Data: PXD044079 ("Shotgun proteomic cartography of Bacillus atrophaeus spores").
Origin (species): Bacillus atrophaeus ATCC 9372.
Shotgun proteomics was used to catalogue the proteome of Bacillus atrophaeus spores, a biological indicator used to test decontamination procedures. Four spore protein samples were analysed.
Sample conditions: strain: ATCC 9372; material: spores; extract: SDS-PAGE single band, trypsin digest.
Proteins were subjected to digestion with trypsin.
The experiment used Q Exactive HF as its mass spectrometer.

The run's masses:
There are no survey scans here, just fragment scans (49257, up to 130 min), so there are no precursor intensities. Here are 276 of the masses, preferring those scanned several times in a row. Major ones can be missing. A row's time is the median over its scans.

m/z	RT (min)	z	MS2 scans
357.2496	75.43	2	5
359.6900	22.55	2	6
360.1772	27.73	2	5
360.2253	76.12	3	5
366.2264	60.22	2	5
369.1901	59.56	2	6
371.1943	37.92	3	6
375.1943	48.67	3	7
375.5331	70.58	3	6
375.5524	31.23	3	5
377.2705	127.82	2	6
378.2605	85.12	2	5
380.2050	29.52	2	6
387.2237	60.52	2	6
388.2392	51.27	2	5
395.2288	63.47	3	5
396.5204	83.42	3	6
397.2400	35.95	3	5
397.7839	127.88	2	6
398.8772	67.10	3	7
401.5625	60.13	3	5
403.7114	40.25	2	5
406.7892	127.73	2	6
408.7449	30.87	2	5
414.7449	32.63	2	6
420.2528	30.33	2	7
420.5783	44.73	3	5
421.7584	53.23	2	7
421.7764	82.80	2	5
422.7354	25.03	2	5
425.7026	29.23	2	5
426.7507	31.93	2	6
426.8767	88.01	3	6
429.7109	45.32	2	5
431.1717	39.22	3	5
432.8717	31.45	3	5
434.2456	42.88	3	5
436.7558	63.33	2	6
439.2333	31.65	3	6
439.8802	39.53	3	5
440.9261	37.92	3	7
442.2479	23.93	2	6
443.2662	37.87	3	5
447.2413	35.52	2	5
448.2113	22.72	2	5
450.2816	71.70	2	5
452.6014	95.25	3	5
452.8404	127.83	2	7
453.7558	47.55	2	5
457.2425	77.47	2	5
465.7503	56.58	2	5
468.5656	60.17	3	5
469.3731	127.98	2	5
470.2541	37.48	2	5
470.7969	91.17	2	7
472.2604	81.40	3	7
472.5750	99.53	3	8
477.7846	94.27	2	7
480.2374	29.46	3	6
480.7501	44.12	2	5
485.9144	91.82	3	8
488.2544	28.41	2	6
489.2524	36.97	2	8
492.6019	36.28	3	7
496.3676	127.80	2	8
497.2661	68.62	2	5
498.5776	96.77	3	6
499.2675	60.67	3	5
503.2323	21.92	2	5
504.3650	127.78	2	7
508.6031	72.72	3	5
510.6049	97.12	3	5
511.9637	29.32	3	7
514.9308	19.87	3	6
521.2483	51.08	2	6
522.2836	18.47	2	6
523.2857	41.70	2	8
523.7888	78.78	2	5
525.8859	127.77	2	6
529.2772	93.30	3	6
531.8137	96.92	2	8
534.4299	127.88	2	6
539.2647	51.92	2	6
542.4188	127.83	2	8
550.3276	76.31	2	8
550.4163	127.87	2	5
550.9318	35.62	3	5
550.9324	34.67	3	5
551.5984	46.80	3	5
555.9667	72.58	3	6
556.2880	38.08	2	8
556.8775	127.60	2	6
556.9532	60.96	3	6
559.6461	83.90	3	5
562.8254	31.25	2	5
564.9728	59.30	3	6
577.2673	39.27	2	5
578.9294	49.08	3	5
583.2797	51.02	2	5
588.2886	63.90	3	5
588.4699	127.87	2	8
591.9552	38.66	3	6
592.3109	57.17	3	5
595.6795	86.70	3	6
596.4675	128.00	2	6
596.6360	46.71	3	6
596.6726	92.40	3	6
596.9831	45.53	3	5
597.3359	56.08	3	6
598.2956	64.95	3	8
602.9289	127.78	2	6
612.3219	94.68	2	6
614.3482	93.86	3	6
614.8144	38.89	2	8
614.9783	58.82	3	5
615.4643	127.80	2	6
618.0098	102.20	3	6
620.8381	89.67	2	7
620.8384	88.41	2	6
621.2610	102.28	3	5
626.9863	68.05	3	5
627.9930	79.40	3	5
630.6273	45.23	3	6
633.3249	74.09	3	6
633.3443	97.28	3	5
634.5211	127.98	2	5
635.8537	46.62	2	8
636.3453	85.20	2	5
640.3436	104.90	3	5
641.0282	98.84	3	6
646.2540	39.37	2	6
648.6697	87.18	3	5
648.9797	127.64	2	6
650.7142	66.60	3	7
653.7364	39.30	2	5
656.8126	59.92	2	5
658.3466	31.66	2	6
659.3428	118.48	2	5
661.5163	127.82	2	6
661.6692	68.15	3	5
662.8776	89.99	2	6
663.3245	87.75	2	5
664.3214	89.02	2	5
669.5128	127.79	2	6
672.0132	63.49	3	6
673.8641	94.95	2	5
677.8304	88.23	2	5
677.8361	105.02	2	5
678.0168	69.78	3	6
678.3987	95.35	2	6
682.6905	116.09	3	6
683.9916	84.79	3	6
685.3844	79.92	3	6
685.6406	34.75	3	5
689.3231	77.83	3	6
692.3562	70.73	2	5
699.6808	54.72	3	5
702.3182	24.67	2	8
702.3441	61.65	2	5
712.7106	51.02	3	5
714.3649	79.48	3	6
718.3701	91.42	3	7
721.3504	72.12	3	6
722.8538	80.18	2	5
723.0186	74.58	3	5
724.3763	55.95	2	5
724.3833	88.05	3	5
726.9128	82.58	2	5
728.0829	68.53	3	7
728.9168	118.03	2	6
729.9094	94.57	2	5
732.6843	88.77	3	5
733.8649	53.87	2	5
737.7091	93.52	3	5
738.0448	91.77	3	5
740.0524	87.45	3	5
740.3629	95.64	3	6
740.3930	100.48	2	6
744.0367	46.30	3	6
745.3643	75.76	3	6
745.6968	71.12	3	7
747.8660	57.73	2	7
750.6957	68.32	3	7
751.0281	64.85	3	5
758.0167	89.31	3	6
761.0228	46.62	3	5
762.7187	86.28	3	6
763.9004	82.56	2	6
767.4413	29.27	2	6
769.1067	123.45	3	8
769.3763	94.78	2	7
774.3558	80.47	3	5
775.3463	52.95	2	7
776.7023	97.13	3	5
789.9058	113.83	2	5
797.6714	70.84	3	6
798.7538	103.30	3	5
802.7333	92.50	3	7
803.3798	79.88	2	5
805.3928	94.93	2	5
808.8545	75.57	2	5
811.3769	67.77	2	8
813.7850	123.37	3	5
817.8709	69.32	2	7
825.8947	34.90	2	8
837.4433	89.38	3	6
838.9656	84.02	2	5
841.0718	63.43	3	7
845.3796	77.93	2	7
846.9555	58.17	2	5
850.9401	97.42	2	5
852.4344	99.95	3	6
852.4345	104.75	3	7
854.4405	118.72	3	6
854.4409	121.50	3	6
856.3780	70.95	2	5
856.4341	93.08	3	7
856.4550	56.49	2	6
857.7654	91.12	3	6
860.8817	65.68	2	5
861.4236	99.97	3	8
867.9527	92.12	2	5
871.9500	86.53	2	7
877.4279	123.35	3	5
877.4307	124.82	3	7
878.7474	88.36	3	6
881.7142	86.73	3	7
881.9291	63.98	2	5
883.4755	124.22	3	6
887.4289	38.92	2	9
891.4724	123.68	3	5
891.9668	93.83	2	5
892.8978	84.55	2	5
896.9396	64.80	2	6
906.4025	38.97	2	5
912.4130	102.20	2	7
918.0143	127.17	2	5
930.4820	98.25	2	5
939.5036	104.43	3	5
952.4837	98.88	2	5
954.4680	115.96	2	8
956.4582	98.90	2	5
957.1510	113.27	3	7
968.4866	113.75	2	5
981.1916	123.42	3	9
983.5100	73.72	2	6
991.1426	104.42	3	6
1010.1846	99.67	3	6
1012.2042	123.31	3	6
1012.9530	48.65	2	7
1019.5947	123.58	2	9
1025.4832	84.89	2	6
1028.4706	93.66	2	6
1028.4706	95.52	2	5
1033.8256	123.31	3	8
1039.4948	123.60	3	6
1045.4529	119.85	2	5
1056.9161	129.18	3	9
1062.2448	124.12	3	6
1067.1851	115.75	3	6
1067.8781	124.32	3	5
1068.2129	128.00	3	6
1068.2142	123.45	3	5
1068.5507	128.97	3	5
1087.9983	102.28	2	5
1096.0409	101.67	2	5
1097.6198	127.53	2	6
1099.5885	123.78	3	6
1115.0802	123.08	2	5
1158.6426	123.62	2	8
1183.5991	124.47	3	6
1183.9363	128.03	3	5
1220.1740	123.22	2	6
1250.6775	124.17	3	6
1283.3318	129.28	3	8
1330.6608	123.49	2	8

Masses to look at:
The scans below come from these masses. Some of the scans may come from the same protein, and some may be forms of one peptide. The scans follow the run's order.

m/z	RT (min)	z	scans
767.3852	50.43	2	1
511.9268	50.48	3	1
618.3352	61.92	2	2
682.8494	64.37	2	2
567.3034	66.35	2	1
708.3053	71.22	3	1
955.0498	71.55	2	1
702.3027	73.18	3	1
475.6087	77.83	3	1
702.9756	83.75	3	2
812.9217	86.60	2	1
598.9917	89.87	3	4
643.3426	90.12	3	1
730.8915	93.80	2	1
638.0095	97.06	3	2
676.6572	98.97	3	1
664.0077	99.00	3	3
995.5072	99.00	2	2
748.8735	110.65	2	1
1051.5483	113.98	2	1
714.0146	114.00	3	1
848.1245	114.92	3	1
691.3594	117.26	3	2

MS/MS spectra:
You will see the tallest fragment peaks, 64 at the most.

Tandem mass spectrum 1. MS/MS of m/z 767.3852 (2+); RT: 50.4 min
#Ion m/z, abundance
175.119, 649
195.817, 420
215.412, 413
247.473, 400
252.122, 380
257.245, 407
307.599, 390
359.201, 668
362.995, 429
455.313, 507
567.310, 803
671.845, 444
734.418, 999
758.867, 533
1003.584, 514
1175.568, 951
Possible identities:
* SSPEGARDYLVPSR (0.90)
Source protein: Aspartate--tRNA(Asp/Asn) ligase (aspS, A0ABM5LZS3)
Peak annotations:
734.418: y6
1175.568: b11
567.310: y10^2+
359.201: y3
175.119: y1
758.867: precursor-17^2+
671.845: y12-17^2+

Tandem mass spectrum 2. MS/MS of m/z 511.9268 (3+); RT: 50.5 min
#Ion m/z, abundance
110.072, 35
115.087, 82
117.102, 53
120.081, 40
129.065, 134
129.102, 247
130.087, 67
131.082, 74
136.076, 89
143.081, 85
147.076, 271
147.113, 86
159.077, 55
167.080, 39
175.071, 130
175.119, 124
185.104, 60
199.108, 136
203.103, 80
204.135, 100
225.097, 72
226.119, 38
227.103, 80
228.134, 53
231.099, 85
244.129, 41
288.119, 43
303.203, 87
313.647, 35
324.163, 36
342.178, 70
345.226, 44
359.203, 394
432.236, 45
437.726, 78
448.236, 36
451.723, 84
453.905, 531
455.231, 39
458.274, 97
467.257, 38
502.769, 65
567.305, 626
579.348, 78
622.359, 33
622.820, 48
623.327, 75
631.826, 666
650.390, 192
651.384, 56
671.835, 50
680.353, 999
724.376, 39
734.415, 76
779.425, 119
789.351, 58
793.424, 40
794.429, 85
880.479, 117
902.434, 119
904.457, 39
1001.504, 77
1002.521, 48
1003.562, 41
The same neutral mass as scan 1, in a different charge state and at about the same time. Shared peaks include that scan's y1, y3, y6 and y10^2+.
Possible identities:
* SSPEGARDYLVPSR (0.99)
Source protein: Aspartate--tRNA(Asp/Asn) ligase (aspS, A0ABM5LZS3)
Peak annotations:
680.353: y12^2+
631.826: y11^2+
567.305: y10^2+
453.905: y12^3+
359.203: y3
147.076: a2
199.108: int(PE-28)
129.065: int(GA)
175.071: b2
175.119: y1
458.274: y4
136.076: imm(Y)
227.103: int(PE)
734.415: y6
342.178: y3-17
671.835: y12-17^2+
622.820: y11-18^2+
244.129: a3

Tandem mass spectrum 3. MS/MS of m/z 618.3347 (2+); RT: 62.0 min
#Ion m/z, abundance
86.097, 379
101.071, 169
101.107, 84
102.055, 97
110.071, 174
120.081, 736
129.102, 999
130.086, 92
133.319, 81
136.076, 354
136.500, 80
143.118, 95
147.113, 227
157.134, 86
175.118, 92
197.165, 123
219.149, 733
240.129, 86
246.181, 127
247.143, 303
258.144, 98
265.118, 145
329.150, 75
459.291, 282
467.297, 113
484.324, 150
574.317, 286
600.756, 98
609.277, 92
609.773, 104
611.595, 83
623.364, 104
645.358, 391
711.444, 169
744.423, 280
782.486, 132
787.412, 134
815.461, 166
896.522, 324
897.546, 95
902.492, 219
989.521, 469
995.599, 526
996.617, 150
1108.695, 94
Possible identities:
* VFSSAVAN(deam)GGVVK (0.99)
Source protein: Aspartate--tRNA(Asp/Asn) ligase (aspS, A0ABM5LZS3)
Peak annotations:
129.102: y1-18
120.081: imm(F)
219.149: a2
989.521: y11
645.358: y7
247.143: b2
574.317: y6
459.291: y5
744.423: y8
147.113: y1
902.492: y10
815.461: y9
246.181: y2
258.144: int(SAV)
130.086: y1-17
101.107: imm(K)

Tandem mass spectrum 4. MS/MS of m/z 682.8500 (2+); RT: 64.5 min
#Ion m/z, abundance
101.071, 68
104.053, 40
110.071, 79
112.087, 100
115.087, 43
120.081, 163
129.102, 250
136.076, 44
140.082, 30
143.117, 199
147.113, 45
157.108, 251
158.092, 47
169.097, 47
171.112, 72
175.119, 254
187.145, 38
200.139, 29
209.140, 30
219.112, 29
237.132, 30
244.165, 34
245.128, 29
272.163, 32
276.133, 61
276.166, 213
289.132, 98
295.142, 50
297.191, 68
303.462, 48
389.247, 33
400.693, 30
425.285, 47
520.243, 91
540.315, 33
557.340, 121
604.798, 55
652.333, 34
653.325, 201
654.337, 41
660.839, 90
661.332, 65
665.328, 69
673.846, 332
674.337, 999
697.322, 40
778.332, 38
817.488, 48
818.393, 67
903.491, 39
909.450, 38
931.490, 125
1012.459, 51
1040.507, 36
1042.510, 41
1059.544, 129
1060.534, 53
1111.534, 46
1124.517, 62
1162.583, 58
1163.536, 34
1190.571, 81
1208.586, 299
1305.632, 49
Possible identities:
* RPAMFNTLQMR (0.99)
Source protein: Aspartate--tRNA(Asp/Asn) ligase (aspS, A0ABM5LZS3)
Peak annotations:
674.337: precursor-17^2+
673.846: precursor-18^2+
1208.586: y10
175.119: y1
157.108: y1-18
120.081: imm(F)
1059.544: b9
931.490: b8
112.087: imm(R-17)
289.132: y2-17
1190.571: b10
101.071: imm(Q)
818.393: b7
1162.583: a10
604.798: y10^2+
169.097: int(PA)
158.092: y1-17
1111.534: y9
1042.510: b9-17
104.053: imm(M)
909.450: y7
1040.507: y8
400.693: b7-18^2+
237.132: b2-17

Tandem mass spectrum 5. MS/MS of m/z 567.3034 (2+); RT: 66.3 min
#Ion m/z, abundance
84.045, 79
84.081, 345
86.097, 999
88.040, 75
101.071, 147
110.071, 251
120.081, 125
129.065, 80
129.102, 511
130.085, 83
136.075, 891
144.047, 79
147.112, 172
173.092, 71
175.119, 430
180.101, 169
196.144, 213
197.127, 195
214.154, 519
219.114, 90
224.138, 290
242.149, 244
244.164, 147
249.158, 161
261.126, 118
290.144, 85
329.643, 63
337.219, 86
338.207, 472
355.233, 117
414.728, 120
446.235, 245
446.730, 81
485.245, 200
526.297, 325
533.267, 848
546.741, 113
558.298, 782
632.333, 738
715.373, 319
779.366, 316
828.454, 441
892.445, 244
Possible identities:
* QLLM(ox)VSGVDR (0.99)
Source protein: Aspartate--tRNA(Asp/Asn) ligase (aspS, A0ABM5LZS3)
Peak annotations:
86.097: imm(L/I)
533.267: y5
558.298: precursor-18^2+
632.333: y6
214.154: a2
338.207: b3-17
828.454: y8-64
175.119: y1
715.373: y7-64
779.366: y7
224.138: b2-18
446.235: y4
892.445: y8
242.149: b2
485.245: b4-17
101.071: a1
414.728: y8-64^2+
261.126: int(LM(ox))
355.233: b3
337.219: b3-18
290.144: y2
446.730: y8^2+
84.045: imm(Q-17)
88.040: imm(D)

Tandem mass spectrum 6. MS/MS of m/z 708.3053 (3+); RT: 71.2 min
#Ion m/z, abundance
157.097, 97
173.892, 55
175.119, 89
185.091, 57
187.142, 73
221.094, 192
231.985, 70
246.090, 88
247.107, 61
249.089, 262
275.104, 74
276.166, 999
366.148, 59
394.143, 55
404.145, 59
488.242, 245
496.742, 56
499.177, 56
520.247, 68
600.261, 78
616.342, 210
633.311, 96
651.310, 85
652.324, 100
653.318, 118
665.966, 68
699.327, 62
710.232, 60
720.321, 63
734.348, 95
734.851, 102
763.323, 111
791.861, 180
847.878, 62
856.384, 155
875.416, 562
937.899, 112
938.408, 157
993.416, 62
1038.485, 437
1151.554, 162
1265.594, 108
Possible identities:
* M(ox)TYEDAMNLYGSDKPDTR (0.99)
Source protein: Aspartate--tRNA(Asp/Asn) ligase (aspS, A0ABM5LZS3)
Peak annotations:
276.166: y2
875.416: y8
1038.485: y9
249.089: b2
488.242: y4
616.342: y5
221.094: a2
791.861: y14^2+
1151.554: y10
938.408: y16^2+ isotope
856.384: y15^2+
937.899: y16^2+
1265.594: y11
734.851: y13^2+ isotope
633.311: y11^2+
734.348: y13^2+
175.119: y1
246.090: int(MN)
847.878: y15-17^2+
185.091: b2-64
394.143: b3-18

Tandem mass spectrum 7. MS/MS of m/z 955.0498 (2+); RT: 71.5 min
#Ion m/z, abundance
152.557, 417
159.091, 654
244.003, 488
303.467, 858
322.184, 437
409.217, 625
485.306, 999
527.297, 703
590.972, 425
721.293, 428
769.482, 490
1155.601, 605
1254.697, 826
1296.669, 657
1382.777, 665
Possible identities:
* GLAWVKVEQEGVKGPIAK (0.90)
Source protein: Aspartate--tRNA(Asp/Asn) ligase (aspS, A0ABM5LZS3)
Peak annotations:
485.306: y5
1254.697: y12
527.297: b5
1382.777: y13
1296.669: b12
159.091: imm(W)
769.482: y8

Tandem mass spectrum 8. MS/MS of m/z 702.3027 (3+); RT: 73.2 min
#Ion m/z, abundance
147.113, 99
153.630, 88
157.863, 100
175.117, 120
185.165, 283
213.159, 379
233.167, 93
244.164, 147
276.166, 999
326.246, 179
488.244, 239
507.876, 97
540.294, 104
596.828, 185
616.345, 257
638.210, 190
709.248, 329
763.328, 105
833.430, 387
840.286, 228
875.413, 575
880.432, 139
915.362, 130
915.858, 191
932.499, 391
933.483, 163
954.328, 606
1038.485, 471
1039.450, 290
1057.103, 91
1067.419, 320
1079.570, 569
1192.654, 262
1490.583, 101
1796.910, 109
Possible identities:
* M(ox)TYED(-h2o)AMNLYGSDKPDTR (0.35)
* M(ox)TYE(-h2o)DAMNLYGSDKPDTR (0.30)
* M(ox)T(-h2o)YEDAMNLYGSDKPDTR (0.20)
The fragments leave the site open.
Source protein: Aspartate--tRNA(Asp/Asn) ligase (aspS, A0ABM5LZS3)
Peak annotations for the first candidate:
276.166: y2
954.328: b8
875.413: y8
1038.485: y9
709.248: b6
1067.419: b9
616.345: y5
488.244: y4
840.286: b7
915.858: b16^2+ isotope
638.210: b5
915.362: b16^2+
175.117: y1

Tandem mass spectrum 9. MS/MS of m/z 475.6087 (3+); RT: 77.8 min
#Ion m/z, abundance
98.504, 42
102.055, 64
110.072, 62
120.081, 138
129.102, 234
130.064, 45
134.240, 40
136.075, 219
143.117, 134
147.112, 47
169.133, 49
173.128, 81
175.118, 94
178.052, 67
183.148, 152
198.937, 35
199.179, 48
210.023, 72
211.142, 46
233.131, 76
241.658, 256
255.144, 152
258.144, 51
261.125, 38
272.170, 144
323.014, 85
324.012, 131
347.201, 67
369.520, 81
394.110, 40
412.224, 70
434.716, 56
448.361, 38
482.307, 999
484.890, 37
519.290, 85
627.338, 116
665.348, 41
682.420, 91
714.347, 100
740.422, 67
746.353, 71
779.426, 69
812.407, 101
Possible identities:
* ETKGVEVSLPLPR (0.90)
Source protein: Aspartate--tRNA(Asp/Asn) ligase (aspS, A0ABM5LZS3)
Peak annotations:
482.307: y4
241.658: y4^2+
183.148: int(LP-28)
255.144: y2-17
272.170: y2
812.407: b8-18
175.118: y1
682.420: y6
102.055: a1
258.144: b5^2+
211.142: int(LP)

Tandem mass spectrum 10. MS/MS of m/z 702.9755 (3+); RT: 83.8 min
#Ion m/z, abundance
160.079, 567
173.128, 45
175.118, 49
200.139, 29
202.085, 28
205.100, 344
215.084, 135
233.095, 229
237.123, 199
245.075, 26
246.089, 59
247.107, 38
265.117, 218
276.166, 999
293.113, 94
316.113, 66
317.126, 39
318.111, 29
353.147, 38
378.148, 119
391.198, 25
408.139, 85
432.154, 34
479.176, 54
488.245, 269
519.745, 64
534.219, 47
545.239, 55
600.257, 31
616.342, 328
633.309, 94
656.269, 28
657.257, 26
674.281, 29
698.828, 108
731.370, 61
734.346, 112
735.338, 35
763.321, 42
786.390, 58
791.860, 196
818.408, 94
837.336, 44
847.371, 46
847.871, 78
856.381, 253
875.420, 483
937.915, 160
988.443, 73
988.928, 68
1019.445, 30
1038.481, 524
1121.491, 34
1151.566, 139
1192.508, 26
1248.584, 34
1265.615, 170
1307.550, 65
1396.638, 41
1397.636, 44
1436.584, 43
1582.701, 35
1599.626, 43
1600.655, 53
Compared with scan 6, the neutral mass is about 15.99 Da lighter. Recurring here: scan 6's y9, y10, y11, y11^2+, y13^2+, y14^2+, y15^2+ and y16^2+. Shifted by that mass: scan 6's b2 to 233.095.
Possible identities:
* MTYEDAMNLYGSDKPDTR (0.99)
Source protein: Aspartate--tRNA(Asp/Asn) ligase (aspS, A0ABM5LZS3)
Peak annotations:
276.166: y2
1038.481: y9
875.420: y8
205.100: a2
616.342: y5
488.245: y4
856.381: y15^2+
233.095: b2
265.117: int(TY)
237.123: int(TY-28)
791.860: y14^2+
1265.615: y11
937.915: y16^2+
1151.566: y10
215.084: b2-18
378.148: b3-18
734.346: y13^2+
698.828: y12^2+
633.309: y11^2+
293.113: int(YE)
408.139: int(YED)
847.871: y15-17^2+
988.443: y17^2+
316.113: int(EDA)
519.745: y9^2+
731.370: y6
246.089: int(MN)
479.176: int(YEDA)
175.118: y1
847.371: y15-18^2+
1397.636: y12 isotope
1396.638: y12
317.126: int(AMN)
247.107: int(TY-18)
1582.701: y14
432.154: int(DAMN)
1248.584: y11-17
318.111: int(DAM)
245.075: int(ED)
391.198: int(NLY)

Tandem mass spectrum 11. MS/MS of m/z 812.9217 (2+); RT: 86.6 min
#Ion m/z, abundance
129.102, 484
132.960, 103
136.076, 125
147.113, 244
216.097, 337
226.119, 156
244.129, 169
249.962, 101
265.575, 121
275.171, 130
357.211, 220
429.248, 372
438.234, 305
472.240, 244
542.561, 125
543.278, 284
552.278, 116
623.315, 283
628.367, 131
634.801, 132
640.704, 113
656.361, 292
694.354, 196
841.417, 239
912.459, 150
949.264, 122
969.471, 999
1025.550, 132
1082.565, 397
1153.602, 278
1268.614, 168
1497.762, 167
Possible identities:
* KDIDALGAFAANYGAK (0.99)
Source protein: Aspartate--tRNA(Asp/Asn) ligase (aspS, A0ABM5LZS3)
Peak annotations:
969.471: y10
129.102: y1-18
1082.565: y11
438.234: y4
656.361: b6
543.278: b5
623.315: y6
1153.602: y12
147.113: y1
472.240: b4
841.417: y8
357.211: b3
694.354: y7
244.129: b2
1268.614: y13
226.119: b2-18
912.459: y9
628.367: a6
275.171: y3
136.076: imm(Y)
552.278: y5

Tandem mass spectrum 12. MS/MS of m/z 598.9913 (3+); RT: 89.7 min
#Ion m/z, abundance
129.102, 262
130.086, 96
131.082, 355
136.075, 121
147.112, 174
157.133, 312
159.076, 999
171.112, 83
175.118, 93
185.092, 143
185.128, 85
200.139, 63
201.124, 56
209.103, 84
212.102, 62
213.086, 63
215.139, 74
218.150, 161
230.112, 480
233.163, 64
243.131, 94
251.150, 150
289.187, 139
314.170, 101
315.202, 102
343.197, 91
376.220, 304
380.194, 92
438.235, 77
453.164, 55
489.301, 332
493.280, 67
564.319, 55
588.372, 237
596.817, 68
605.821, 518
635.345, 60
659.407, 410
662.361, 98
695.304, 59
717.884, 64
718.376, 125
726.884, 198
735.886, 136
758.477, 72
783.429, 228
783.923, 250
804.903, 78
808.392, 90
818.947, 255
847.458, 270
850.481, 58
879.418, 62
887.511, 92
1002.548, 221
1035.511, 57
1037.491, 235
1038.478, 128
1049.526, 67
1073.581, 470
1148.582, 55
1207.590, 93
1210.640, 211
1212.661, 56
Possible identities:
* TGAIEIHADEVAVLSAAK (0.99)
Source protein: Aspartate--tRNA(Asp/Asn) ligase (aspS, A0ABM5LZS3)
Peak annotations:
159.076: b2
605.821: y12^2+
230.112: b3
1073.581: y11
659.407: y7
131.082: a2
489.301: y5
157.133: int(AI-28)
376.220: y4
847.458: y17^2+
129.102: y1-18
818.947: y16^2+
588.372: y6
1037.491: b10
783.429: y15^2+
1002.548: y10
1210.640: y12
726.884: y14^2+
147.112: y1
218.150: y2
251.150: int(IH)
289.187: y3
718.376: y14-17^2+
315.202: a4
314.170: int(AIE)
662.361: y13^2+
130.086: y1-17
243.131: int(IE)
1207.590: b12
887.511: y9
380.194: int(EIH)
343.197: b4
185.128: int(AI)
209.103: int(HA)
171.112: int(VA)
215.139: int(IE-28)
758.477: y8
596.817: y12-18^2+
717.884: y14-18^2+
200.139: y2-18
212.102: b3-18
201.124: y2-17

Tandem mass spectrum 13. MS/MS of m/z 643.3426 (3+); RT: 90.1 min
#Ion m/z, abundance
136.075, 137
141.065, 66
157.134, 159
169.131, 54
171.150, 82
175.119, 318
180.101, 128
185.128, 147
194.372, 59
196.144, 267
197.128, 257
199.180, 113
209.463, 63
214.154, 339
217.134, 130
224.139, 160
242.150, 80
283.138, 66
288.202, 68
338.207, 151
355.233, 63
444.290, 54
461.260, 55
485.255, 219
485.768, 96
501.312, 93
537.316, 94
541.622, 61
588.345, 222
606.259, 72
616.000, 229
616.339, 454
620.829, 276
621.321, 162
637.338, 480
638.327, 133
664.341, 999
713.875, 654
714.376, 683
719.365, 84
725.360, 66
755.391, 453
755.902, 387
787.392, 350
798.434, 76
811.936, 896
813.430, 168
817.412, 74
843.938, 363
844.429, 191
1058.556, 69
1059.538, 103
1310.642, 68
Compared with scan 5, this peptide measures about 794.41 Da heavier. Shared peaks include scan 5's b2, b3 and y1. Shifted by that mass, divided by the ion's charge: scan 5's y8^2+ to 843.938 (y14^2+ here).
Possible identities:
* QLLM(ox)VSGVDRYYQIAR (0.90)
Source protein: Aspartate--tRNA(Asp/Asn) ligase (aspS, A0ABM5LZS3)
Peak annotations:
664.341: y11^2+
811.936: y14-64^2+
714.376: y12^2+ isotope
713.875: y12^2+
637.338: precursor-18^3+
755.391: y13-64^2+
843.938: y14^2+
787.392: y13^2+
214.154: a2
175.119: y1
620.829: y10^2+
813.430: y6
224.139: b2-18
157.134: int(IA-28)
338.207: b3-17
185.128: int(IA)
136.075: imm(Y)
242.150: b2
1310.642: y11-17
355.233: b3

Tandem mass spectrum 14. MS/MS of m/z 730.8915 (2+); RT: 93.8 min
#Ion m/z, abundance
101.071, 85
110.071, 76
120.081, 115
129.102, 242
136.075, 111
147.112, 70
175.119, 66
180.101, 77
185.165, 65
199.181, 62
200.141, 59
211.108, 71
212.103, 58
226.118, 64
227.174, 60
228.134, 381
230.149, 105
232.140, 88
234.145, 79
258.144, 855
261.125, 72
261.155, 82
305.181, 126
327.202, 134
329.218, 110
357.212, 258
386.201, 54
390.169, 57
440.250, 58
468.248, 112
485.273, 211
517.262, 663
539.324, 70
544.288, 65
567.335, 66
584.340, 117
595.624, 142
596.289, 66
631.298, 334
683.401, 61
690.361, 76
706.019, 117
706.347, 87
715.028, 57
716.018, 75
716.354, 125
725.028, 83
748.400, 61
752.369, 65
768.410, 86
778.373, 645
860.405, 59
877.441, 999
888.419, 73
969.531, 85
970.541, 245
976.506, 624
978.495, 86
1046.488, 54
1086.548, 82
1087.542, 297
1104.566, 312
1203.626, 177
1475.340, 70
Possible identities:
* SGIVQVVFNPDASK (0.99)
Source protein: Aspartate--tRNA(Asp/Asn) ligase (aspS, A0ABM5LZS3)
Peak annotations:
877.441: y8
258.144: b3
517.262: y5
778.373: y7
976.506: y9
228.134: int(VQ)
631.298: y6
1104.566: y10
1087.542: y10-17
357.212: b4
129.102: y1-18
485.273: b5
1203.626: y11
327.202: int(VQV)
305.181: y3
584.340: b6
120.081: imm(F)
468.248: b5-17
329.218: a4
230.149: a3
101.071: imm(Q)
1086.548: y10-18
234.145: y2
147.112: y1
683.401: b7
200.141: int(VQ-28)
860.405: y8-17
212.103: int(NP)

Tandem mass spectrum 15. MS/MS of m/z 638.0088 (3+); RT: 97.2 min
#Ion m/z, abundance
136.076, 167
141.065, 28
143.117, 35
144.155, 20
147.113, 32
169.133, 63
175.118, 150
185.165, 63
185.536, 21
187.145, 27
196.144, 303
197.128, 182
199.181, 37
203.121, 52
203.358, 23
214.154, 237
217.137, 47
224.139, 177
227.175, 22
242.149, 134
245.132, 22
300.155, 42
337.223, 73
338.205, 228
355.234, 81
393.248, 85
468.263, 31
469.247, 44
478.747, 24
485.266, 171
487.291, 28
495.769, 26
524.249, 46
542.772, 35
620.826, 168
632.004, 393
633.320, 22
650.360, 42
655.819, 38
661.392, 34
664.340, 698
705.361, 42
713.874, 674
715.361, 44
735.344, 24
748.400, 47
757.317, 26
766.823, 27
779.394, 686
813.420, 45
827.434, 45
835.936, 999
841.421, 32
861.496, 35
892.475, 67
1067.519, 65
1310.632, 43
Relative to scan 13, the neutral mass is about 16.00 Da lighter. Shared peaks include scan 13's b2, b3, y1, y6, y10^2+, y11^2+ and y12^2+. Shifted by that mass, divided by the ion's charge: that scan's y13^2+ to 779.394, y14^2+ to 835.936.
Possible identities:
* QLLMVSGVDRYYQIAR (0.99)
Source protein: Aspartate--tRNA(Asp/Asn) ligase (aspS, A0ABM5LZS3)
Peak annotations:
835.936: y14^2+
664.340: y11^2+
779.394: y13^2+
713.874: y12^2+
632.004: precursor-18^3+
214.154: a2
338.205: b3-17
224.139: b2-18
485.266: y7^2+
620.826: y10^2+
136.076: imm(Y)
175.118: y1
242.149: b2
355.234: b3
337.223: b3-18
892.475: y15^2+
1067.519: y8-17
217.137: int(LM-28)
813.420: y6
469.247: b4-17
1310.632: y11-17
705.361: y12-17^2+
650.360: y5
655.819: y11-17^2+
199.181: int(LL-28)
542.772: y8^2+
468.263: b4-18
487.291: y4
245.132: int(LM)
227.175: int(LL)

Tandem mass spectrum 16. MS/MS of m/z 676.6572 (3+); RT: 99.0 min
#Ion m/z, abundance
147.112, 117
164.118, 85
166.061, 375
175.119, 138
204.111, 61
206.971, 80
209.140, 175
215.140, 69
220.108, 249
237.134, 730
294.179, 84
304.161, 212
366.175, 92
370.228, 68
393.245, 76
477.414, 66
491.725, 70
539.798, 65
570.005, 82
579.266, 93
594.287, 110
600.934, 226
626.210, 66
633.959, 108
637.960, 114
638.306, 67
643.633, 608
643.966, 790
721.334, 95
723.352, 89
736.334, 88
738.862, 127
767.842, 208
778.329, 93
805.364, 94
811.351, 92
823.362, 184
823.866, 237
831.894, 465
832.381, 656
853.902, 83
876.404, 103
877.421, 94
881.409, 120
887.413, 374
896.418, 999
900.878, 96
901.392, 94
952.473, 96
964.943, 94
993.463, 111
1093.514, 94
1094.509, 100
Possible identities: none found

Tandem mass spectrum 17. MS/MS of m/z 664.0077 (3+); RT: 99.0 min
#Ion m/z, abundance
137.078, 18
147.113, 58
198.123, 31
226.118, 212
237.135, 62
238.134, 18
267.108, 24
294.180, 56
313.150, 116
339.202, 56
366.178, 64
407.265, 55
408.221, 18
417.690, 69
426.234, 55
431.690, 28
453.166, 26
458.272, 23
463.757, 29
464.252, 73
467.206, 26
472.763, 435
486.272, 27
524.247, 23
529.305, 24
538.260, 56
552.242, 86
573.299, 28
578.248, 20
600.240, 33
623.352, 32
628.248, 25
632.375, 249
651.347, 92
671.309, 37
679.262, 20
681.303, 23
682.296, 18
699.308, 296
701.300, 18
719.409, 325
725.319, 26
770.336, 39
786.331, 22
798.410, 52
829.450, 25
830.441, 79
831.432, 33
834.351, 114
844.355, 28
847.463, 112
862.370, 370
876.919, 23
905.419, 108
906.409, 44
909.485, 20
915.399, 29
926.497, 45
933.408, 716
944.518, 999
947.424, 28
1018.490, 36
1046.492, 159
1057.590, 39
Possible identities:
* VHEGEFYALPQSPQLFK (0.99)
Source protein: Aspartate--tRNA(Asp/Asn) ligase (aspS, A0ABM5LZS3)
Peak annotations:
944.518: y8
933.408: b8
472.763: y8^2+
862.370: b7
719.409: y6
699.308: b6
632.375: y5
226.118: int(PQ)
1046.492: b9
313.150: int(PQS)
847.463: y7
905.419: a8
651.347: int(PQSPQL)
552.242: b5
830.441: y7-17
464.252: y8-17^2+
366.178: b3
237.135: b2
147.113: y1
294.180: y2
339.202: int(LPQ)
538.260: int(PQSPQ)
426.234: int(LPQS)
407.265: y3
671.309: b12-17^2+
198.123: int(PQ-28)
915.399: b8-18
463.757: y8-18^2+
844.355: b7-18
431.690: b7^2+
486.272: int(PQLF)
467.206: b8^2+
829.450: y7-18
529.305: y9^2+
267.108: int(HE)
681.303: b6-18
524.247: a5

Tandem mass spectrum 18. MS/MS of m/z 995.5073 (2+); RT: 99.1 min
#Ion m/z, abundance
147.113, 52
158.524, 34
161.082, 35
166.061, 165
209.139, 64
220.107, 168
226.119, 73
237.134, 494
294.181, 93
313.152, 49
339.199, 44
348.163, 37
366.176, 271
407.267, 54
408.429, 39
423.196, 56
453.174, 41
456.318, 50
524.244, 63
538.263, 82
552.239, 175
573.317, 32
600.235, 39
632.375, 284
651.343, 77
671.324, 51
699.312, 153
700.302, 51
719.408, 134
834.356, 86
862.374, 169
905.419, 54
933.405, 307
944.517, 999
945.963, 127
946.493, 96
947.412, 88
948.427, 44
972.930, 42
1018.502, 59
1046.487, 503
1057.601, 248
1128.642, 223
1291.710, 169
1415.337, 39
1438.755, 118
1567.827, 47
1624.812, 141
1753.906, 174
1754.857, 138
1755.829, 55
Same neutral mass as scan 17, in a different charge state and at about the same time. Shared peaks include that scan's b8, b9, y1, y2, y3, y5, y6 and y8.
Possible identities:
* VHEGEFYALPQSPQLFK (0.99)
Source protein: Aspartate--tRNA(Asp/Asn) ligase (aspS, A0ABM5LZS3)
Peak annotations:
944.517: y8
1046.487: b9
237.134: b2
933.405: b8
632.375: y5
366.176: b3
1057.601: y9
1128.642: y10
552.239: b5
1753.906: y15
1291.710: y11
862.374: b7
699.312: b6
1624.812: y14
719.408: y6
945.963: y16^2+
1438.755: y12
294.181: y2
538.263: int(PQSPQ)
651.343: int(PQSPQL)
226.119: int(PQ)
209.139: a2
524.244: a5
1018.502: a9
423.196: b4
407.267: y3
905.419: a8
147.113: y1
313.152: int(PQS)
1567.827: y13
339.199: int(LPQ)
453.174: int(HEGE)
348.163: b3-18

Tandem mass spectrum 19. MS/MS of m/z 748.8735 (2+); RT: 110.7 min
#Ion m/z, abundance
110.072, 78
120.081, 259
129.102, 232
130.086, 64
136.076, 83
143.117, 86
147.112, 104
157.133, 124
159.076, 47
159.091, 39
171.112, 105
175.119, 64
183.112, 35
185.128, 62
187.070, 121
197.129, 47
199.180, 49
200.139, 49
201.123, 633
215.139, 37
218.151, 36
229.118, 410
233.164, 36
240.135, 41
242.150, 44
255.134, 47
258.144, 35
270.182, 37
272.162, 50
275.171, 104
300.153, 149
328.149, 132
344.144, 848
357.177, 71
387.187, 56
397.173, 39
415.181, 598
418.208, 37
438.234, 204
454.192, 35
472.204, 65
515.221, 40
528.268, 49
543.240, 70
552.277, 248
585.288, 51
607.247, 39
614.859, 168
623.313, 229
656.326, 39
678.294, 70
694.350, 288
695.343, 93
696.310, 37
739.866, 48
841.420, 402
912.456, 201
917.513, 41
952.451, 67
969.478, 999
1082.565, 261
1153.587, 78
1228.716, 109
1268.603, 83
Relative to scan 11, the neutral mass is about 128.10 Da lighter. Shared peaks include scan 11's y4, y5, y6, y7, y8, y9, y10 and y11. Moved by the same mass: scan 11's b3 to 229.118 (b2 here), b4 to 344.144 (b3 here), b5 to 415.181 (b4 here), b6 to 528.268 (b5 here).
Possible identities:
* DIDALGAFAANYGAK (0.99)
Source protein: Aspartate--tRNA(Asp/Asn) ligase (aspS, A0ABM5LZS3)
Peak annotations:
969.478: y10
344.144: b3
201.123: a2
415.181: b4
229.118: b2
841.420: y8
694.350: y7
1082.565: y11
120.081: imm(F)
552.277: y5
129.102: y1-18
623.313: y6
438.234: y4
912.456: y9
300.153: int(IDA)
157.133: int(AL-28)
187.070: int(DA)
171.112: int(LG)
147.112: y1
275.171: y3
143.117: int(LG-28)
136.076: imm(Y)
357.177: int(DALG)
952.451: y10-17
130.086: y1-17
185.128: int(AL)
387.187: a4
585.288: b6
528.268: b5
200.139: y2-18
739.866: precursor-18^2+
159.076: int(DA-28)
242.150: int(ALG)
397.173: b4-18
656.326: b7
218.151: y2
258.144: y3-17

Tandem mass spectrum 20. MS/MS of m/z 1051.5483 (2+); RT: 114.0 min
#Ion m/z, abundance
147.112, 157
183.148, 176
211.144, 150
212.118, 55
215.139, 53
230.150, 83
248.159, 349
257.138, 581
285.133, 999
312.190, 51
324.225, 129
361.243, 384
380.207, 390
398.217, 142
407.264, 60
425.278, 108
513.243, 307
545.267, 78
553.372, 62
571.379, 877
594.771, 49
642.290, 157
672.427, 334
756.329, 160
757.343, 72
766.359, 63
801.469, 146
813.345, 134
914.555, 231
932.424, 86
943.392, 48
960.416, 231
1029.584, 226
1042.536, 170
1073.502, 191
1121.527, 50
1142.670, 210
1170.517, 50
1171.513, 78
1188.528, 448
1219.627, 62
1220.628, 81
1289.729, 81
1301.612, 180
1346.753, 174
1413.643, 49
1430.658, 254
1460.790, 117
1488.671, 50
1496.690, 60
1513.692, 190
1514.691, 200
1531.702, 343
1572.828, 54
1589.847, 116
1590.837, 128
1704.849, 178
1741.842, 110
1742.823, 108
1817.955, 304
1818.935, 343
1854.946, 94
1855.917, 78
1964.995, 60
Possible identities:
* HFLDENGFLDIETPILTK (0.99)
Source protein: Aspartate--tRNA(Asp/Asn) ligase (aspS, A0ABM5LZS3)
Peak annotations:
285.133: b2
571.379: y5
257.138: a2
1188.528: b10
380.207: b3-18
361.243: y3
248.159: y2
1531.702: b13
672.427: y6
513.243: b4
1817.955: y16
1430.658: b12
960.416: b8
914.555: y8
1029.584: y9
1142.670: y10
1514.691: b13-17
1073.502: b9
1513.692: b13-18
1301.612: b11
1704.849: y15
183.148: int(PI-28)
1346.753: y12
1042.536: precursor-18^2+
756.329: b6
147.112: y1
642.290: b5
211.144: int(PI)
801.469: y7
398.217: b3
813.345: b7
324.225: int(PIL)
1590.837: y14 isotope
1460.790: y13
1589.847: y14
1741.842: b15
1854.946: b16
932.424: a8
230.150: y2-18
1289.729: y11
1171.513: b10-17
757.343: b13-18^2+
766.359: b13^2+
553.372: y5-18
1964.995: y17
1572.828: y14-17
215.139: int(LT)
312.190: int(TPI)
1170.517: b10-18
1413.643: b12-17
594.771: b10^2+
943.392: b8-17

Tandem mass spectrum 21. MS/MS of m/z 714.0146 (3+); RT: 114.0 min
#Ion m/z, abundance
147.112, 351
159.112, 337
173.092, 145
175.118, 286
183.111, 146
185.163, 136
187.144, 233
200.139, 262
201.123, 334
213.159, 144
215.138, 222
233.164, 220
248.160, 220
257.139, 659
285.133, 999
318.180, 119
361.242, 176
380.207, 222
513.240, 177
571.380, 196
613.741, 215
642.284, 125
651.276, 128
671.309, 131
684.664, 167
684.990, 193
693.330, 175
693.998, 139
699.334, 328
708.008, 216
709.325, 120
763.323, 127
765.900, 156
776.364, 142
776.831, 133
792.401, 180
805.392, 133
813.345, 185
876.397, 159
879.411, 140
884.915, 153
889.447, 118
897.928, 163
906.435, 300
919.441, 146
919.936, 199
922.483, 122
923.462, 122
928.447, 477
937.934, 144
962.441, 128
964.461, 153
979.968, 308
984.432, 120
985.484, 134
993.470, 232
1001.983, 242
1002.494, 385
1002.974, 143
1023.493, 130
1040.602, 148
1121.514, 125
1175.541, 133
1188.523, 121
Compared with scan 20, the neutral mass is about 37.94 Da heavier. Shared peaks include scan 20's b4, b5, b7, b10, y1, y2, y3 and y5.
Possible identities:
* HFLDENGFLDIETPILTK with a calcium ion in place of two protons (+37.947 Da) (unlocalised) (0.90)
Source protein: Aspartate--tRNA(Asp/Asn) ligase (aspS, A0ABM5LZS3)
Peak annotations:
285.133: b2
257.139: a2
928.447: y16^2+
147.112: y1
1001.983: y17^2+
187.144: int(LT-28)
993.470: y17-17^2+
215.138: int(LT)
380.207: b3-18
248.160: y2
708.008: precursor-18^3+
919.936: y16-17^2+
571.380: y5
813.345: b7
513.240: b4
361.242: y3
919.441: y16-18^2+
937.934: b16-18^2+
805.392: y14-18^2+
642.284: b5
1188.523: b10
318.180: int(GFL)

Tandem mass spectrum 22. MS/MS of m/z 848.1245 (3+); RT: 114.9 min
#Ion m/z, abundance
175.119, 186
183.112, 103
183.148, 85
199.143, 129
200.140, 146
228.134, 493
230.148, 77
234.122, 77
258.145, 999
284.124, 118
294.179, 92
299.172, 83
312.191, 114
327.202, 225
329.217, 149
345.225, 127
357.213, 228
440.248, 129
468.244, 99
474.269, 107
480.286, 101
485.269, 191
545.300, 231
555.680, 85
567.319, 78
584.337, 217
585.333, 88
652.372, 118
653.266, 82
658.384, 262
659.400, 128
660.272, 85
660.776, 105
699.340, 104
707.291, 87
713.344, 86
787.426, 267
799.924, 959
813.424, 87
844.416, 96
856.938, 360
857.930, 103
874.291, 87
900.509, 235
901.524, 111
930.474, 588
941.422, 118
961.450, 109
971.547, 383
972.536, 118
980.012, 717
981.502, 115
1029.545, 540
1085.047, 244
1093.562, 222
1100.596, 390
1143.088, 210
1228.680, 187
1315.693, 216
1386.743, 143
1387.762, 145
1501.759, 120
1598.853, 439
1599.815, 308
Compared with scan 14, this peptide measures about 1081.58 Da heavier. The peaks in common include that scan's b3, b4, b5 and b6. Shifted by that mass: scan 14's y1 to 1228.680 (y11 here), y3 to 1386.743 (y13 here), y5 to 1598.853 (y15 here).
Possible identities:
* SGIVQVVFNPDASKEALEIAEGIR (0.99)
Source protein: Aspartate--tRNA(Asp/Asn) ligase (aspS, A0ABM5LZS3)
Peak annotations:
258.145: b3
799.924: y15^2+
980.012: y18^2+
930.474: y17^2+
1029.545: y19^2+
228.134: int(VQ)
1598.853: y15
1100.596: y10
971.547: y9
856.938: y16^2+
787.426: y7
658.384: y6
1085.047: y20-17^2+
900.509: y8
545.300: y5
357.213: b4
327.202: int(VQV)
1093.562: y20^2+
584.337: b6
1315.693: y12
1143.088: y21^2+
485.269: b5
1228.680: y11
175.119: y1
329.217: a4
200.140: int(VQ-28)
1386.743: y13
199.143: int(VV)
345.225: y3
1501.759: y14
284.124: int(PDA)
474.269: y4
468.244: b5-17
813.424: b16-17^2+
567.319: b6-17
230.148: a3

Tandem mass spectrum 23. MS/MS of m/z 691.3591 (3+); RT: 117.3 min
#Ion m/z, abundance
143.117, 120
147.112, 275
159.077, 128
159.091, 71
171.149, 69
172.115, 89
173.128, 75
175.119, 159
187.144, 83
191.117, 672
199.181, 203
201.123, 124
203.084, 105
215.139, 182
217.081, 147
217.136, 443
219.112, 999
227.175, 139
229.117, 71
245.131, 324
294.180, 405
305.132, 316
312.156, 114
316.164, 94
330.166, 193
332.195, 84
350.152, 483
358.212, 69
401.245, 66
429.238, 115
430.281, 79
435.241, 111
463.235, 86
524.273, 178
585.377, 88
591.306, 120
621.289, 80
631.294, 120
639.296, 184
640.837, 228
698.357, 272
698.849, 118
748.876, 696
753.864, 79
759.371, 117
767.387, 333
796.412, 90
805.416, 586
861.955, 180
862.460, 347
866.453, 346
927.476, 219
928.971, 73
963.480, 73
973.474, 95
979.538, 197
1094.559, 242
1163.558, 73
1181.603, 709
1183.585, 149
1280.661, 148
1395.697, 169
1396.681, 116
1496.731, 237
Possible identities:
* FAMLLTDVSDIVKDTEFK (0.99)
Source protein: Aspartate--tRNA(Asp/Asn) ligase (aspS, A0ABM5LZS3)
Peak annotations:
219.112: b2
1181.603: y10
748.876: y13^2+
191.117: a2
805.416: y14^2+
350.152: b3
217.136: int(ML-28)
294.180: y2
862.460: y15^2+ isotope
866.453: y7
767.387: y6
245.131: int(ML)
147.112: y1
698.357: y12^2+
1094.559: y9
1496.731: y13
640.837: y11^2+
927.476: y16^2+
199.181: int(LL-28)
979.538: y8
330.166: int(LTD)
639.296: y5
215.139: int(LT)
861.955: y15^2+
524.273: y4
1395.697: y12
1280.661: y11
217.081: int(TD)
227.175: int(LL)
201.123: int(DI-28)
591.306: y10^2+
312.156: int(LTD-18)
435.241: a4
203.084: int(AM)
796.412: y14-18^2+
463.235: b4
187.144: int(LT-28)
621.289: y5-18
963.480: b17^2+
229.117: int(DI)
358.212: int(MLL)

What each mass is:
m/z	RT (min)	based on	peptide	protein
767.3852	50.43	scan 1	SSPEGARDYLVPSR	aspS
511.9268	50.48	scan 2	SSPEGARDYLVPSR	aspS
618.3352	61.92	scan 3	VFSSAVAN(deam)GGVVK	aspS
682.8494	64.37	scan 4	RPAMFNTLQMR	aspS
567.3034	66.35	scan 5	QLLM(ox)VSGVDR	aspS
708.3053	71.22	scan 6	M(ox)TYEDAMNLYGSDKPDTR	aspS
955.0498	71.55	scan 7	GLAWVKVEQEGVKGPIAK	aspS
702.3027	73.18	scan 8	M(ox)TYED(-h2o)AMNLYGSDKPDTR (site uncertain)	aspS
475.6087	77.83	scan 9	ETKGVEVSLPLPR	aspS
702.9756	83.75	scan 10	MTYEDAMNLYGSDKPDTR	aspS
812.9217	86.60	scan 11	KDIDALGAFAANYGAK	aspS
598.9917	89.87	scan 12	TGAIEIHADEVAVLSAAK	aspS
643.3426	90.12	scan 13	QLLM(ox)VSGVDRYYQIAR	aspS
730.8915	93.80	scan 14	SGIVQVVFNPDASK	aspS
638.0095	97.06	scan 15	QLLMVSGVDRYYQIAR	aspS
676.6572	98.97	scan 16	unassigned	-
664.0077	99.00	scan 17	VHEGEFYALPQSPQLFK	aspS
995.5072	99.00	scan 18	VHEGEFYALPQSPQLFK	aspS
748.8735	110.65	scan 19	DIDALGAFAANYGAK	aspS
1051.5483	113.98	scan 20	HFLDENGFLDIETPILTK	aspS
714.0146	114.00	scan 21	HFLDENGFLDIETPILTK + a calcium ion in place of two protons (+37.947 Da) (site open)	aspS
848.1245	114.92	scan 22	SGIVQVVFNPDASKEALEIAEGIR	aspS
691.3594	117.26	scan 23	FAMLLTDVSDIVKDTEFK	aspS

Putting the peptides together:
- Scans 1, 2, 3, 4, 5, 6, 7, 8, 9, 10, 11, 12, 13, 14, 15, 17, 18, 19, 20, 21, 22 and 23: 16 peptides of Aspartate--tRNA(Asp/Asn) ligase (aspS, A0ABM5LZS3). These scans cover residues 44-67, 92-109, 137-147, 156-220, 264-325 and 339-372 of its 592 residues.